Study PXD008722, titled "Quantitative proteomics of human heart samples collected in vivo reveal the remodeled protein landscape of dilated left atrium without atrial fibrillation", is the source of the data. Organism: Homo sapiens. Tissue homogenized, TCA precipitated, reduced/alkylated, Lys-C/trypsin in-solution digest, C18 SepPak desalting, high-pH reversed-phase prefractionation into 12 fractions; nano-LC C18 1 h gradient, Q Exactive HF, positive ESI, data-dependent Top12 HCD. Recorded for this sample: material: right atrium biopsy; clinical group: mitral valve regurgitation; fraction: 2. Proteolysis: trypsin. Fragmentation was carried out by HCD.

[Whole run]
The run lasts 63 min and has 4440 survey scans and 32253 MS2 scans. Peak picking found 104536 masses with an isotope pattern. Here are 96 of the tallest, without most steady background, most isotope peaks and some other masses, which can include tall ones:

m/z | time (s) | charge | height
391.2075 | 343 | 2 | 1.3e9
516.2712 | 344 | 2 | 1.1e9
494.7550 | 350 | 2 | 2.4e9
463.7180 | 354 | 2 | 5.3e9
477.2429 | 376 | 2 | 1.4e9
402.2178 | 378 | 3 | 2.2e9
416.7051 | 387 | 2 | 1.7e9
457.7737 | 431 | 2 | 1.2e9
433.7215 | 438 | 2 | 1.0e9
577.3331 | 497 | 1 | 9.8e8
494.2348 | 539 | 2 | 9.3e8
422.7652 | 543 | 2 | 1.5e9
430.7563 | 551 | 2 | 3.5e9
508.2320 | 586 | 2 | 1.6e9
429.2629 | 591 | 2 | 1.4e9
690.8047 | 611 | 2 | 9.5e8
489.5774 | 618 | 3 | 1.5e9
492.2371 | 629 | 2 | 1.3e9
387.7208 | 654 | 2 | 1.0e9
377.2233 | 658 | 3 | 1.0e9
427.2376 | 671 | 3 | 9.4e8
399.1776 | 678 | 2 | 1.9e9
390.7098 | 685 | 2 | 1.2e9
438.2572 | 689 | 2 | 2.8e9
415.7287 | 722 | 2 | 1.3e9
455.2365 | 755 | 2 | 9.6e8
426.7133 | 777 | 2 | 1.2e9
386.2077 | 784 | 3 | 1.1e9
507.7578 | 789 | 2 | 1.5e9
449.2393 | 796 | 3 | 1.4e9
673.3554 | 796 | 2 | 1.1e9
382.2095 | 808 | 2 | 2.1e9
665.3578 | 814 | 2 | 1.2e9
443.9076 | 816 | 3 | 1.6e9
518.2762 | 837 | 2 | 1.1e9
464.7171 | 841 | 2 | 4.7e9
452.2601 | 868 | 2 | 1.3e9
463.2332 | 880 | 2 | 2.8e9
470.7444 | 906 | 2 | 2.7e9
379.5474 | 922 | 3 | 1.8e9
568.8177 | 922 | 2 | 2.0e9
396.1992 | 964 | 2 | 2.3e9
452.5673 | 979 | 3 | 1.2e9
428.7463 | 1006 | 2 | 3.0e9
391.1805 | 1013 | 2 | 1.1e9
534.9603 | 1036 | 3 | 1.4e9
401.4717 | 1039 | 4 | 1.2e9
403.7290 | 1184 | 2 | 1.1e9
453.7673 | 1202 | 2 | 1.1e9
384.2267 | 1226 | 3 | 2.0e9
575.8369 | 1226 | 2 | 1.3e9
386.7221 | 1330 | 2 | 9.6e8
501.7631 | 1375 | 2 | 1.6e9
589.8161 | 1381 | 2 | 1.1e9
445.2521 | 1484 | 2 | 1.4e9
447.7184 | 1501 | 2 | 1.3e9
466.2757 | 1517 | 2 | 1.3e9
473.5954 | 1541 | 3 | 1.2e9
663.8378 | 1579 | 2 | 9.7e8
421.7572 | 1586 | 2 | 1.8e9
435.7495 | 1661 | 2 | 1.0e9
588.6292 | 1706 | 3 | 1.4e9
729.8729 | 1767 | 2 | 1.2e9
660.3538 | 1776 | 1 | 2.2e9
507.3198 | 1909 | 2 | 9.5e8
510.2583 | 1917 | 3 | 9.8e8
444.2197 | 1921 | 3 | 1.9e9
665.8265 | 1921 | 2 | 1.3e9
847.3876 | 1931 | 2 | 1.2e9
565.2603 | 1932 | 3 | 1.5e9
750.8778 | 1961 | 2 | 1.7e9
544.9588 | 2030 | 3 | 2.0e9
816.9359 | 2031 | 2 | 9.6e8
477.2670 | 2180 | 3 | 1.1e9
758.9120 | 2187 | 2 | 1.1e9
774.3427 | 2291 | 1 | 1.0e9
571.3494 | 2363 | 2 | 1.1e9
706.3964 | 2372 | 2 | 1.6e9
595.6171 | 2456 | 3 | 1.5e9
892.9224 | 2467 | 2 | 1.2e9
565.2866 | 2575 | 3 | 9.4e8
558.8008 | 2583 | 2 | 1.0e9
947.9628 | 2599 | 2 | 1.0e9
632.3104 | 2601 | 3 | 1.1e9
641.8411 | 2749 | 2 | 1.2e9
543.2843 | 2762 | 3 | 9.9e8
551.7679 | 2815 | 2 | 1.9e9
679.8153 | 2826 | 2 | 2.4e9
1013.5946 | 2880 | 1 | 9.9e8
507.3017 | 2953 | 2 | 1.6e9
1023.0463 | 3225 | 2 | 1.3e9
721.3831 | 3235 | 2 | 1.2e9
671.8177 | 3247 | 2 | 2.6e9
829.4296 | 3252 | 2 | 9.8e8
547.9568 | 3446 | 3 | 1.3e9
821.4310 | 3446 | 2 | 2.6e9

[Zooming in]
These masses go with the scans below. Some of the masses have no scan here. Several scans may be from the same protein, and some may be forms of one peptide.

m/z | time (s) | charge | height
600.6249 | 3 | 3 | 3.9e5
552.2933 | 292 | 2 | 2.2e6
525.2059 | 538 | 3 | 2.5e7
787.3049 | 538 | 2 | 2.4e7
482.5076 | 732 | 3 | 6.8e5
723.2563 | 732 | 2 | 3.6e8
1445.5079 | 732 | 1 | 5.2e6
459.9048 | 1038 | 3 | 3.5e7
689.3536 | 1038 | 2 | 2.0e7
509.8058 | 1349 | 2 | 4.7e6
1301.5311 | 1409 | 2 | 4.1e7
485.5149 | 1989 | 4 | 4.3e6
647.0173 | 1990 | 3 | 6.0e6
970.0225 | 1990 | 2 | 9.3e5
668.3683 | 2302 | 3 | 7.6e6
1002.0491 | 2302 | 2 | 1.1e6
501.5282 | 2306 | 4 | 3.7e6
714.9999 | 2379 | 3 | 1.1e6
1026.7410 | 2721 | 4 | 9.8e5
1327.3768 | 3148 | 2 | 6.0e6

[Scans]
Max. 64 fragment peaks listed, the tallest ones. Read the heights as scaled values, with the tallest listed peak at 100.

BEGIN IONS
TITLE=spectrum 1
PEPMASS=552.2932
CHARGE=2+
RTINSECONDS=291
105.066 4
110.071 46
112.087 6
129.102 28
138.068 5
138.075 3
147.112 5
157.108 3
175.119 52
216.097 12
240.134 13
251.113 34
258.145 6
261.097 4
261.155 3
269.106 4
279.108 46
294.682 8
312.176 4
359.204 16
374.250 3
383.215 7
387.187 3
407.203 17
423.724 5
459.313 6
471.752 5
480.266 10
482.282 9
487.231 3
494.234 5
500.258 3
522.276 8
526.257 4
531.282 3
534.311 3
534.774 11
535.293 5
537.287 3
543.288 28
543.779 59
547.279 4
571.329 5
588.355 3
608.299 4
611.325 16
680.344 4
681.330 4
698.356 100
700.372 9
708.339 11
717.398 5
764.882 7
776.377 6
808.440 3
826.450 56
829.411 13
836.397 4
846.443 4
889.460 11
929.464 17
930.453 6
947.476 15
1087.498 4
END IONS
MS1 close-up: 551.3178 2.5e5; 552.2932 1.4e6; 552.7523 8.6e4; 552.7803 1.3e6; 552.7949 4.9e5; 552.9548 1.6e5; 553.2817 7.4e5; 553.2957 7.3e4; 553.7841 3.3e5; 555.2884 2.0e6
Matches:
  GSLEEEKRR - firm, 99%
Marked peaks: 112.087 = imm. R-NH3, 157.108 = y1-H2O, 175.119 = y1, 240.134 = b3-H2O, 258.145 = b3, 294.682 = y4++, 359.204 = y5++, 387.187 = b4, 423.724 = y6++, 459.313 = y3, 471.752 = y7-NH3++, 480.266 = y7++, 543.288 = precursor-H2O++, 543.779 = precursor-NH3++, 571.329 = y4-NH3, 588.355 = y4, 700.372 = y5-NH3, 717.398 = y5, 829.411 = y6-NH3, 846.443 = y6, 929.464 = b8

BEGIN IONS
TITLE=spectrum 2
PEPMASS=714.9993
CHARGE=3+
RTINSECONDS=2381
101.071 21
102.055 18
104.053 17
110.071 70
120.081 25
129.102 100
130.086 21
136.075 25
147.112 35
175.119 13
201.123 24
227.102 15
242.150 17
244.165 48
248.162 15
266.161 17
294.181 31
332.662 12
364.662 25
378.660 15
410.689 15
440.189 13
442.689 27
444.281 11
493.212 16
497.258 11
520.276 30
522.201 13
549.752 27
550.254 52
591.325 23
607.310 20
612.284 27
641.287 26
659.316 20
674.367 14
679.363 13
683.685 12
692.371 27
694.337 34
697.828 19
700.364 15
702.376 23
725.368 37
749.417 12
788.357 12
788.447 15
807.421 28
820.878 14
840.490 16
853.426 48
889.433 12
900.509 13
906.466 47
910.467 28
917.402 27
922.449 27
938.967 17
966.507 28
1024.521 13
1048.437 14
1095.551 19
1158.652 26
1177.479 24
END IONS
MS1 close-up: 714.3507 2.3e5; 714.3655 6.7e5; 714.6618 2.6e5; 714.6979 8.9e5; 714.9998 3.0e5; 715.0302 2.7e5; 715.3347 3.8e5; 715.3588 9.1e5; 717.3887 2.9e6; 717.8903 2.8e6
Matches:
  KMEGDLNEMEIQLN[Deamidated]HANR - good, 95%
Marked peaks: 101.071 = imm. Q, 102.055 = imm. E, 104.053 = imm. M, 110.071 = imm. H, 175.119 = y1, 497.258 = y4, 612.284 = y5, 725.368 = y6, 788.357 = b7, 853.426 = y7, 917.402 = b8, 966.507 = y8, 1048.437 = b9, 1095.551 = y9, 1177.479 = b10

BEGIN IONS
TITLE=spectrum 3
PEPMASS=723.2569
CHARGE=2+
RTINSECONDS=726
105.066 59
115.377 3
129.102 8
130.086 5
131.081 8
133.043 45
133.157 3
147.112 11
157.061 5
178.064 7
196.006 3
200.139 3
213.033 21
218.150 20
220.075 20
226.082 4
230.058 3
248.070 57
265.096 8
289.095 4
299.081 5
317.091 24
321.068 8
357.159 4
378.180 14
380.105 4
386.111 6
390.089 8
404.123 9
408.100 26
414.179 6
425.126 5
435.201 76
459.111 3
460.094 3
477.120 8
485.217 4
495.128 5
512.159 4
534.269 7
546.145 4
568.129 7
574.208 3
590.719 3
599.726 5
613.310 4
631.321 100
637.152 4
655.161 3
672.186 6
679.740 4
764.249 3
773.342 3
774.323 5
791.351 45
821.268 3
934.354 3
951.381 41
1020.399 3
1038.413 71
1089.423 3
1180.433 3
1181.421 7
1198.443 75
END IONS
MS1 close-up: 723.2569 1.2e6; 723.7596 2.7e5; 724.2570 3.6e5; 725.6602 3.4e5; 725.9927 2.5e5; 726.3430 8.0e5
Matches:
  SC[Carbamidomethyl]C[Carbamidomethyl]SC[Carbamidomethyl]C[Carbamidomethyl]PVGC[Carbamidomethyl]AK - firm, 99%
Marked peaks: 129.102 = y1-H2O, 130.086 = y1-NH3, 133.043 = imm. C(cam), 147.112 = y1, 200.139 = y2-H2O, 218.150 = y2, 220.075 = a2, 230.058 = b2-H2O, 248.070 = b2, 289.095 = int(GC[Carbamidomethyl]A), 321.068 = int(C[Carbamidomethyl]C[Carbamidomethyl]), 357.159 = int(C[Carbamidomethyl]PV), 378.180 = y3, 380.105 = a3, 390.089 = b3-H2O, 408.100 = b3, 414.179 = int(C[Carbamidomethyl]PVG), 435.201 = y4, 477.120 = b4-H2O, 485.217 = int(PVGC[Carbamidomethyl]A), 495.128 = b4, 534.269 = y5, 568.129 = int(C[Carbamidomethyl]C[Carbamidomethyl]SC[Carbamidomethyl]), 590.719 = y10-H2O++, 599.726 = y10++, 631.321 = y6, 637.152 = b5-H2O, 655.161 = b5, 679.740 = y11++, 774.323 = y7-NH3, 791.351 = y7, 934.354 = y8-NH3, 951.381 = y8, 1020.399 = y9-H2O, 1038.413 = y9, 1180.433 = y10-H2O, 1181.421 = y10-NH3, 1198.443 = y10

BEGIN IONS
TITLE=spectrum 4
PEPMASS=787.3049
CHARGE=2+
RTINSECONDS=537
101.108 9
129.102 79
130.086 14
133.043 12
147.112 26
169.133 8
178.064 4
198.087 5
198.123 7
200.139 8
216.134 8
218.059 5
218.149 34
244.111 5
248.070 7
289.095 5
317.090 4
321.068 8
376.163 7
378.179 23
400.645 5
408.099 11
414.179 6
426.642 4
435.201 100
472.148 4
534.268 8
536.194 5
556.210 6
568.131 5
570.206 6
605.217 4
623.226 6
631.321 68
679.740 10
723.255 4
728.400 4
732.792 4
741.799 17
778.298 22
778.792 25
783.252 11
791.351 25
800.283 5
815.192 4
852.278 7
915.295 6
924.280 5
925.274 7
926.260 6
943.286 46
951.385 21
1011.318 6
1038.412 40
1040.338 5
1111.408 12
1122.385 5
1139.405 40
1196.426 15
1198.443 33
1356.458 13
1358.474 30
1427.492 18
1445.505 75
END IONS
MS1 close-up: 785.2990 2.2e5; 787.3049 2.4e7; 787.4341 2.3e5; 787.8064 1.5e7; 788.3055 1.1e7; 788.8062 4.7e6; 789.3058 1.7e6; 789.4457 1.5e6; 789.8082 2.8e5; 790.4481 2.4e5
Relative to scan 3, the neutral mass is about 128.10 Da heavier. The peaks in common include scan 3's y4, y5, y6, y7, y8, y9, y10 and y11++. Moved by the same mass: scan 3's b2 to 376.163 (b3 here), b3 to 536.194 (b4 here), b4 to 623.226 (b5 here), b5 to 783.252 (b6 here).
Matches:
  KSC[Carbamidomethyl]C[Carbamidomethyl]SC[Carbamidomethyl]C[Carbamidomethyl]PVGC[Carbamidomethyl]AK - firm, 99%
Marked peaks: 101.108 = a1, 129.102 = y1-H2O, 130.086 = y1-NH3, 133.043 = imm. C(cam), 147.112 = y1, 198.123 = b2-H2O, 200.139 = y2-H2O, 216.134 = b2, 218.059 = int(GC[Carbamidomethyl]), 218.149 = y2, 248.070 = int(SC[Carbamidomethyl]), 289.095 = int(GC[Carbamidomethyl]A), 321.068 = int(C[Carbamidomethyl]C[Carbamidomethyl]), 376.163 = b3, 378.179 = y3, 408.099 = int(SC[Carbamidomethyl]C[Carbamidomethyl]), 414.179 = int(C[Carbamidomethyl]PVG), 435.201 = y4, 472.148 = b7++, 534.268 = y5, 536.194 = b4, 568.131 = int(C[Carbamidomethyl]C[Carbamidomethyl]SC[Carbamidomethyl]), 570.206 = b9++, 605.217 = b5-H2O, 623.226 = b5, 631.321 = y6, 679.740 = y11++, 723.255 = y12++, 778.298 = precursor-H2O++, 778.792 = precursor-NH3++, 783.252 = b6, 791.351 = y7, 915.295 = a7, 925.274 = b7-H2O, 926.260 = b7-NH3, 943.286 = b7, 951.385 = y8, 1038.412 = y9, 1040.338 = b8, 1111.408 = a9, 1122.385 = b9-NH3, 1139.405 = b9, 1196.426 = b10, 1198.443 = y10, 1356.458 = b11, 1358.474 = y11, 1427.492 = b12, 1445.505 = y12

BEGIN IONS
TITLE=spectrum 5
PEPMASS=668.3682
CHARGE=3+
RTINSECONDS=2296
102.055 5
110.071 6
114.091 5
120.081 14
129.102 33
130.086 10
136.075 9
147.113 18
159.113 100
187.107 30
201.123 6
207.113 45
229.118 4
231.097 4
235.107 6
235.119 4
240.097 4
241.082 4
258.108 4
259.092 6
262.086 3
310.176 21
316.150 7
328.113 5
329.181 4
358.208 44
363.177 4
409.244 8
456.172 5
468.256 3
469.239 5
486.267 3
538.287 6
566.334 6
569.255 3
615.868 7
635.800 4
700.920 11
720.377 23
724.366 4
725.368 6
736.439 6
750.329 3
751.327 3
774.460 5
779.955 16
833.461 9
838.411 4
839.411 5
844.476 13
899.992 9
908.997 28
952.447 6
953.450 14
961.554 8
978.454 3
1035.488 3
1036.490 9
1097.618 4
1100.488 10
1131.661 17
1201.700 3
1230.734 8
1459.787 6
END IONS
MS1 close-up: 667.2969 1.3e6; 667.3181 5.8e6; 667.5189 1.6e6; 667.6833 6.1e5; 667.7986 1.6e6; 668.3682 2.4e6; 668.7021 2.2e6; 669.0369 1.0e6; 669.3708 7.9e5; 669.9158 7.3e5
Matches:
  SVEESAGLVGLKLPHQPGGK - firm, 99%
Marked peaks: 102.055 = imm. E, 110.071 = imm. H, 129.102 = y1-H2O, 130.086 = y1-NH3, 147.113 = y1, 159.113 = a2, 187.107 = b2, 201.123 = int(VE-CO), 229.118 = int(VE), 231.097 = int(EE-CO), 235.119 = int(PH), 241.082 = int(EE-H2O), 259.092 = int(EE), 316.150 = b3, 329.181 = int(SAGL), 358.208 = y4, 363.177 = int(PHQ), 469.239 = y5-NH3, 486.267 = y5, 566.334 = y11++, 615.868 = y12++, 700.920 = y14++, 720.377 = y7, 736.439 = y15++, 779.955 = y16++, 833.461 = y8, 844.476 = y17++, 899.992 = y18-H2O++, 908.997 = y18++, 961.554 = y9, 1131.661 = y11, 1230.734 = y12
Likely co-fragmented peptide: SFM[Oxidation]NNWEVYK [z=2] - 235.107 = b2, 310.176 = y2, 409.244 = y3, 538.287 = y4, 724.366 = y5, 838.411 = y6, 952.447 = y7

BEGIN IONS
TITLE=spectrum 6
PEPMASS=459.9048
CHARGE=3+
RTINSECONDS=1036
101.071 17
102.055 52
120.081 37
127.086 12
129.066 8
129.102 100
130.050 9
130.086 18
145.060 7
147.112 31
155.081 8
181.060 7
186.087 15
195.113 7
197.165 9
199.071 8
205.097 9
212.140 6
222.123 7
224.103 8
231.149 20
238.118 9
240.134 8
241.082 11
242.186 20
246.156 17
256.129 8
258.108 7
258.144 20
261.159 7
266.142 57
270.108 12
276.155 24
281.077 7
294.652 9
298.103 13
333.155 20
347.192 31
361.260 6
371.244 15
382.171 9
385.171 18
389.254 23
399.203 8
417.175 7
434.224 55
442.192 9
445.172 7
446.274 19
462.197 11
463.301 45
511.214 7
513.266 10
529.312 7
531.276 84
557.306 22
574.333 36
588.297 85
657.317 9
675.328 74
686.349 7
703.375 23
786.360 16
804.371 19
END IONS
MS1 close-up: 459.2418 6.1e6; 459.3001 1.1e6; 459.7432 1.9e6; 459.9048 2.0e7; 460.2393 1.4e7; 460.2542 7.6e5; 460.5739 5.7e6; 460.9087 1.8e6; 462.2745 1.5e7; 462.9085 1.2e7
Matches:
  KLFGQESGPSAEK - firm, 99%
Marked peaks: 101.071 = imm. Q, 102.055 = imm. E, 120.081 = imm. F, 127.086 = int(GP-CO), 129.102 = y1-H2O, 130.086 = y1-NH3, 145.060 = int(SG), 147.112 = y1, 155.081 = int(GP), 186.087 = int(GQ), 205.097 = int(FG), 238.118 = int(PSA-H2O), 242.186 = b2, 256.129 = int(PSA), 258.108 = int(QE), 258.144 = y2-H2O, 261.159 = int(LF), 266.142 = y5++, 276.155 = y2, 294.652 = y6++, 333.155 = int(FGQ), 347.192 = y3, 361.260 = a3, 371.244 = b3-H2O, 385.171 = int(PSAE), 389.254 = b3, 434.224 = y4, 446.274 = b4, 462.197 = int(FGQE), 513.266 = y5-H2O, 531.276 = y5, 557.306 = b5-NH3, 574.333 = b5, 588.297 = y6, 657.317 = y7-H2O, 675.328 = y7, 686.349 = b6-NH3, 703.375 = b6, 786.360 = y8-H2O, 804.371 = y8

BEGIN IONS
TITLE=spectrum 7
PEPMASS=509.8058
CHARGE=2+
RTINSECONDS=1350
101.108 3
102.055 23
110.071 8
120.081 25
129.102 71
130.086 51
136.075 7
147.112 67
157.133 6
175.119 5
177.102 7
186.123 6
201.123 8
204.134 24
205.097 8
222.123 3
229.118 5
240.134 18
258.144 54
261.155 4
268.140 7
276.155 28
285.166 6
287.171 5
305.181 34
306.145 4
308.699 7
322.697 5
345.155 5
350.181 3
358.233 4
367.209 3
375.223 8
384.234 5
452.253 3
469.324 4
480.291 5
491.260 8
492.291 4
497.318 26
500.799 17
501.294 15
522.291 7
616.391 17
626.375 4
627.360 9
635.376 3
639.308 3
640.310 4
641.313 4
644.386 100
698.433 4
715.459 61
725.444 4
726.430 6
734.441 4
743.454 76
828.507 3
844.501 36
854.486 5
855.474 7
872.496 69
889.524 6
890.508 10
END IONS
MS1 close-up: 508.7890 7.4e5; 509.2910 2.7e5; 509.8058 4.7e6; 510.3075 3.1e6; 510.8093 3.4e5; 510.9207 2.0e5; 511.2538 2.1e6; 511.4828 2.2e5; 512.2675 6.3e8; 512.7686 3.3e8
Matches:
  QRVLFVEK - firm, 99%
Marked peaks: 101.108 = imm. K, 102.055 = imm. E, 120.081 = imm. F, 129.102 = y1-H2O, 130.086 = y1-NH3, 147.112 = y1, 201.123 = int(VE-CO), 229.118 = int(VE), 258.144 = y2-H2O, 268.140 = b2-NH3, 276.155 = y2, 285.166 = b2, 322.697 = b5++, 367.209 = b3-NH3, 375.223 = y3, 384.234 = b3, 469.324 = a4, 480.291 = b4-NH3, 497.318 = b4, 500.799 = precursor-H2O++, 501.294 = precursor-NH3++, 522.291 = y4, 616.391 = a5, 626.375 = b5-H2O, 627.360 = b5-NH3, 635.376 = y5, 644.386 = b5, 715.459 = a6, 725.444 = b6-H2O, 726.430 = b6-NH3, 734.441 = y6, 743.454 = b6, 844.501 = a7, 854.486 = b7-H2O, 855.474 = b7-NH3, 872.496 = b7

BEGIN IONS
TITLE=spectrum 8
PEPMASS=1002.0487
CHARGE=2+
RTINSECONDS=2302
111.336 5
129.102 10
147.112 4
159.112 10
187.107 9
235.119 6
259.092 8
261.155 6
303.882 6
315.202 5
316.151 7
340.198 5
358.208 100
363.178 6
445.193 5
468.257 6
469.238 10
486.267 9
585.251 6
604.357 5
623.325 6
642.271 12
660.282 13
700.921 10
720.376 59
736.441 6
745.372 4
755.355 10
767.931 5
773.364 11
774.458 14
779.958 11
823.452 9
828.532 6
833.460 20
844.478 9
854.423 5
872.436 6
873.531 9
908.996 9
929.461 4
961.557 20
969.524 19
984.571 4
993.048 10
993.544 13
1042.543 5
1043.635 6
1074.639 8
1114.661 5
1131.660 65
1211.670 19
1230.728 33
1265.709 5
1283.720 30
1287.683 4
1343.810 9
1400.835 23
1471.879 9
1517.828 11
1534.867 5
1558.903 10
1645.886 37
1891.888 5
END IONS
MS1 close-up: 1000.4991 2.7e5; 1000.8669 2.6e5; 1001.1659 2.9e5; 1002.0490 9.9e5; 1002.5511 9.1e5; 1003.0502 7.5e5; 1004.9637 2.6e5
Same neutral mass as scan 5, at another charge and at about the same time. Recurring here: that scan's y9, y11, y12, y14++, y15++, y16++, y17++ and y18++.
Matches:
  SVEESAGLVGLKLPHQPGGK - firm, 99%
Marked peaks: 129.102 = y1-H2O, 147.112 = y1, 159.112 = a2, 187.107 = b2, 235.119 = int(PH), 259.092 = int(EE), 261.155 = y3, 316.151 = b3, 340.198 = y4-H2O, 358.208 = y4, 363.178 = int(PHQ), 445.193 = b4, 469.238 = y5-NH3, 486.267 = y5, 585.251 = b6-H2O, 623.325 = y6, 642.271 = b7-H2O, 660.282 = b7, 700.921 = y14++, 720.376 = y7, 736.441 = y15++, 745.372 = a8, 755.355 = b8-H2O, 773.364 = b8, 779.958 = y16++, 823.452 = b16++, 833.460 = y8, 844.478 = y17++, 854.423 = b9-H2O, 872.436 = b9, 908.996 = y18++, 929.461 = b10, 961.557 = y9, 993.048 = precursor-H2O++, 993.544 = precursor-NH3++, 1042.543 = b11, 1074.639 = y10, 1131.660 = y11, 1230.728 = y12, 1265.709 = b13-H2O, 1283.720 = b13, 1343.810 = y13, 1400.835 = y14, 1471.879 = y15, 1517.828 = b15, 1558.903 = y16, 1645.886 = b16

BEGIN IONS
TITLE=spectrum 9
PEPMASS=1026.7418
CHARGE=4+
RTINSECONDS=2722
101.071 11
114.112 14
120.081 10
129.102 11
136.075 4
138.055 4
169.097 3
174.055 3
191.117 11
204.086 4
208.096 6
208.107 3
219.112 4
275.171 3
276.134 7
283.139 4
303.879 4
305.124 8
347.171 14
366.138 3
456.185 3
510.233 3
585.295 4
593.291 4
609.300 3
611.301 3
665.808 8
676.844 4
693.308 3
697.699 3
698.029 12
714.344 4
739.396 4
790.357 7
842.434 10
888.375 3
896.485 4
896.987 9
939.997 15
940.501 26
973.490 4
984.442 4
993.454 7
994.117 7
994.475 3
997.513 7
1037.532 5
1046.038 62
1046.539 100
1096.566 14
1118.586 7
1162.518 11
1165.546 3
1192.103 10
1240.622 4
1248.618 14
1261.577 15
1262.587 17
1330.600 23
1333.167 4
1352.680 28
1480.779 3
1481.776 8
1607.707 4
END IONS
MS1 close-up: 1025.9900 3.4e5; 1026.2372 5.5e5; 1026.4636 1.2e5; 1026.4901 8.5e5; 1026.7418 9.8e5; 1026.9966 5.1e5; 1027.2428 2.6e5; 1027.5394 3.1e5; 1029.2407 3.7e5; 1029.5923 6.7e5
Matches: no peptide assigned

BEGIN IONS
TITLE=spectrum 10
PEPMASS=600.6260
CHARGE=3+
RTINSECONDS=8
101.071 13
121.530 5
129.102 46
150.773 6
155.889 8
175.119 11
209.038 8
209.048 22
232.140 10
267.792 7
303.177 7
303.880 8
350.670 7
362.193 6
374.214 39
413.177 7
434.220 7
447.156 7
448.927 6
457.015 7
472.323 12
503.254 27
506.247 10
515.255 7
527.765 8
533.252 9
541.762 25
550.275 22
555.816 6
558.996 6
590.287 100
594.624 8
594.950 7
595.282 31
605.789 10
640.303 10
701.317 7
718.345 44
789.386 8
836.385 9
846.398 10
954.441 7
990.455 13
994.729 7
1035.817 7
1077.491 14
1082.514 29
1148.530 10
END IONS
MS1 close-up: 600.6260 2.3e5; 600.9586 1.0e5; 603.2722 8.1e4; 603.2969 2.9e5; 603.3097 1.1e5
Matches:
  KEKEHASGSGAQSEAAGR - firm, 99%
Marked peaks: 101.071 = imm. Q, 175.119 = y1, 232.140 = y2, 303.177 = y3, 350.670 = y7-H2O++, 362.193 = b6++, 374.214 = y4, 434.220 = b8++, 503.254 = y5, 506.247 = b10++, 533.252 = b11-NH3++, 541.762 = b11++, 590.287 = y6, 594.624 = precursor-H2O+++, 594.950 = precursor-NH3+++, 605.789 = b12++, 640.303 = b13-H2O++, 701.317 = y7-NH3, 718.345 = y7, 789.386 = y8, 836.385 = y17++, 846.398 = y9, 990.455 = y11, 1077.491 = y12, 1082.514 = b11, 1148.530 = y13

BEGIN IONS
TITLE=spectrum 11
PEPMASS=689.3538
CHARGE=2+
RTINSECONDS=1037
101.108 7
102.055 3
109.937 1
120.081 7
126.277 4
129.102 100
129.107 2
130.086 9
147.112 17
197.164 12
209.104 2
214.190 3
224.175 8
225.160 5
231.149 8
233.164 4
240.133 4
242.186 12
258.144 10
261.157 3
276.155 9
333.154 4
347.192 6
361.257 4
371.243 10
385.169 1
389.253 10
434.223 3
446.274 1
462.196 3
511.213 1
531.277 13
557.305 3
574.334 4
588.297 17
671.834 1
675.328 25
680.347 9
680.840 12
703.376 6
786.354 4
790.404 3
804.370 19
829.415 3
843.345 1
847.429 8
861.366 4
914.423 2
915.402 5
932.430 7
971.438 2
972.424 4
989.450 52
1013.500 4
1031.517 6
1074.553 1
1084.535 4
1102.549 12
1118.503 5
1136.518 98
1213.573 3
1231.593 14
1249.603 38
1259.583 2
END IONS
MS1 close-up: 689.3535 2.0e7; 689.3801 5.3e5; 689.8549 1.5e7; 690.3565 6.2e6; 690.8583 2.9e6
Same neutral mass as scan 6, at another charge and at about the same time. Recurring here: scan 6's y1, y2, y3, y4, y5, y6, y7 and y8.
Matches:
  KLFGQESGPSAEK - firm, 99%
Marked peaks: 101.108 = a1, 102.055 = imm. E, 120.081 = imm. F, 129.102 = y1-H2O, 130.086 = y1-NH3, 147.112 = y1, 214.190 = a2, 224.175 = b2-H2O, 225.160 = b2-NH3, 233.164 = int(LF-CO), 242.186 = b2, 258.144 = y2-H2O, 261.157 = int(LF), 276.155 = y2, 333.154 = int(FGQ), 347.192 = y3, 361.257 = a3, 371.243 = b3-H2O, 385.169 = int(PSAE), 389.253 = b3, 434.223 = y4, 446.274 = b4, 462.196 = int(FGQE), 531.277 = y5, 557.305 = b5-NH3, 574.334 = b5, 588.297 = y6, 675.328 = y7, 680.347 = precursor-H2O++, 680.840 = precursor-NH3++, 703.376 = b6, 786.354 = y8-H2O, 790.404 = b7, 804.370 = y8, 829.415 = b8-H2O, 847.429 = b8, 914.423 = y9-H2O, 915.402 = y9-NH3, 932.430 = y9, 971.438 = y10-H2O, 972.424 = y10-NH3, 989.450 = y10, 1013.500 = b10-H2O, 1031.517 = b10, 1074.553 = a11, 1084.535 = b11-H2O, 1102.549 = b11, 1118.503 = y11-H2O, 1136.518 = y11, 1213.573 = b12-H2O, 1231.593 = b12, 1249.603 = y12

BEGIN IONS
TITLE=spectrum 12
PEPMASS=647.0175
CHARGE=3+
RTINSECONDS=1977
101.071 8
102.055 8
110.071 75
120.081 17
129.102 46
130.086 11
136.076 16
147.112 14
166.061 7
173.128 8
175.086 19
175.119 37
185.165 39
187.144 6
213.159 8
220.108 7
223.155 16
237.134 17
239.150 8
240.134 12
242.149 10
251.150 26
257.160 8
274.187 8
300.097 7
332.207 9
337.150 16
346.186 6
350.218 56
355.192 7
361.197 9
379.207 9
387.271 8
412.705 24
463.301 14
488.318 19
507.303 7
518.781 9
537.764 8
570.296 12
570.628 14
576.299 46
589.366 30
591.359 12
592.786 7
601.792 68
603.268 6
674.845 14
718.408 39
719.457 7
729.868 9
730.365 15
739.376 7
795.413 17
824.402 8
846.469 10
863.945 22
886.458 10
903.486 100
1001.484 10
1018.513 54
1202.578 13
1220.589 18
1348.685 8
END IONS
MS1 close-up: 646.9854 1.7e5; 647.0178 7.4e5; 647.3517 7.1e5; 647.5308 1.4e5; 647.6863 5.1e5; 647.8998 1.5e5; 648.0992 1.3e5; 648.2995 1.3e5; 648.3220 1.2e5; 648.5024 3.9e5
Matches:
  LVHLQKW[Oxidation]DGQETTLVR - good, 90%
Marked peaks: 101.071 = imm. Q, 102.055 = imm. E, 110.071 = imm. H, 175.119 = y1, 185.165 = a2, 213.159 = b2, 223.155 = int(HL-CO), 237.134 = int(VH), 242.149 = int(LQ), 251.150 = int(HL), 257.160 = y2-NH3, 274.187 = y2, 332.207 = b3-H2O, 350.218 = b3, 379.207 = int(HLQ), 387.271 = y3, 463.301 = b4, 488.318 = y4, 507.303 = int(HLQK), 518.781 = b8++, 576.299 = y14+++, 589.366 = y5, 591.359 = b5, 601.792 = y10-H2O++, 674.845 = y11++, 718.408 = y6, 719.457 = b6, 729.868 = y12-H2O++, 730.365 = y12-NH3++, 795.413 = y13++, 846.469 = y7, 863.945 = y14++, 886.458 = y8-NH3, 903.486 = y8, 1001.484 = y9-NH3, 1018.513 = y9, 1202.578 = y10-H2O, 1220.589 = y10, 1348.685 = y11

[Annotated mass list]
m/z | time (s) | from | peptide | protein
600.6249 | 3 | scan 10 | KEKEHASGSGAQSEAAGR | NUMA1
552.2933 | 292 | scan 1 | GSLEEEKRR | NUMA1
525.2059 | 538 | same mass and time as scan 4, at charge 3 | KSC[Carbamidomethyl]C[Carbamidomethyl]SC[Carbamidomethyl]C[Carbamidomethyl]PVGC[Carbamidomethyl]AK | MT2A (or a close relative)
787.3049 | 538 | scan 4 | KSC[Carbamidomethyl]C[Carbamidomethyl]SC[Carbamidomethyl]C[Carbamidomethyl]PVGC[Carbamidomethyl]AK | MT2A (or a close relative)
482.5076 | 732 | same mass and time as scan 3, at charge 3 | SC[Carbamidomethyl]C[Carbamidomethyl]SC[Carbamidomethyl]C[Carbamidomethyl]PVGC[Carbamidomethyl]AK | MT2A (or a close relative)
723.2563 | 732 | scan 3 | SC[Carbamidomethyl]C[Carbamidomethyl]SC[Carbamidomethyl]C[Carbamidomethyl]PVGC[Carbamidomethyl]AK | MT2A (or a close relative)
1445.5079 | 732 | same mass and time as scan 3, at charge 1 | SC[Carbamidomethyl]C[Carbamidomethyl]SC[Carbamidomethyl]C[Carbamidomethyl]PVGC[Carbamidomethyl]AK | MT2A (or a close relative)
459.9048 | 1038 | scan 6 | KLFGQESGPSAEK | FUNDC2
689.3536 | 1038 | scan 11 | KLFGQESGPSAEK | FUNDC2
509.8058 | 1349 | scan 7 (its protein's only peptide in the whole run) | QRVLFVEK | MRPL33 (rests on one peptide)
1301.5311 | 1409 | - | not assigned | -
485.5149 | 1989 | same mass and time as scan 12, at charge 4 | LVHLQKW[Oxidation]DGQETTLVR | FABP3
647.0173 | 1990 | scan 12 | LVHLQKW[Oxidation]DGQETTLVR | FABP3
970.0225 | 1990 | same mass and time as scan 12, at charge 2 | LVHLQKW[Oxidation]DGQETTLVR | FABP3
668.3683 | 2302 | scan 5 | SVEESAGLVGLKLPHQPGGK | FMC1
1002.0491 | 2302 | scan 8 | SVEESAGLVGLKLPHQPGGK | FMC1
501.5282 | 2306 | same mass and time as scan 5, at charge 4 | SVEESAGLVGLKLPHQPGGK | FMC1
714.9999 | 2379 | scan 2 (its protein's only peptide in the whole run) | KMEGDLNEMEIQLN[Deamidated]HANR | MYH1 (or a close relative) (rests on one peptide)
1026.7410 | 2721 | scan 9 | not assigned | -
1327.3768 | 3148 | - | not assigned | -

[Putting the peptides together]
- Scans 1 and 10: 2 peptides of Nuclear mitotic apparatus protein 1 (NUMA1, Q14980). These scans cover residues 716-724 and 1097-1114 of its 2115 residues.
- Scans 3 and 4: 2 peptides of Metallothionein-2 (MT2A, P02795). These scans cover residues 31-43 of its 61 residues. Each could also come from a close relative.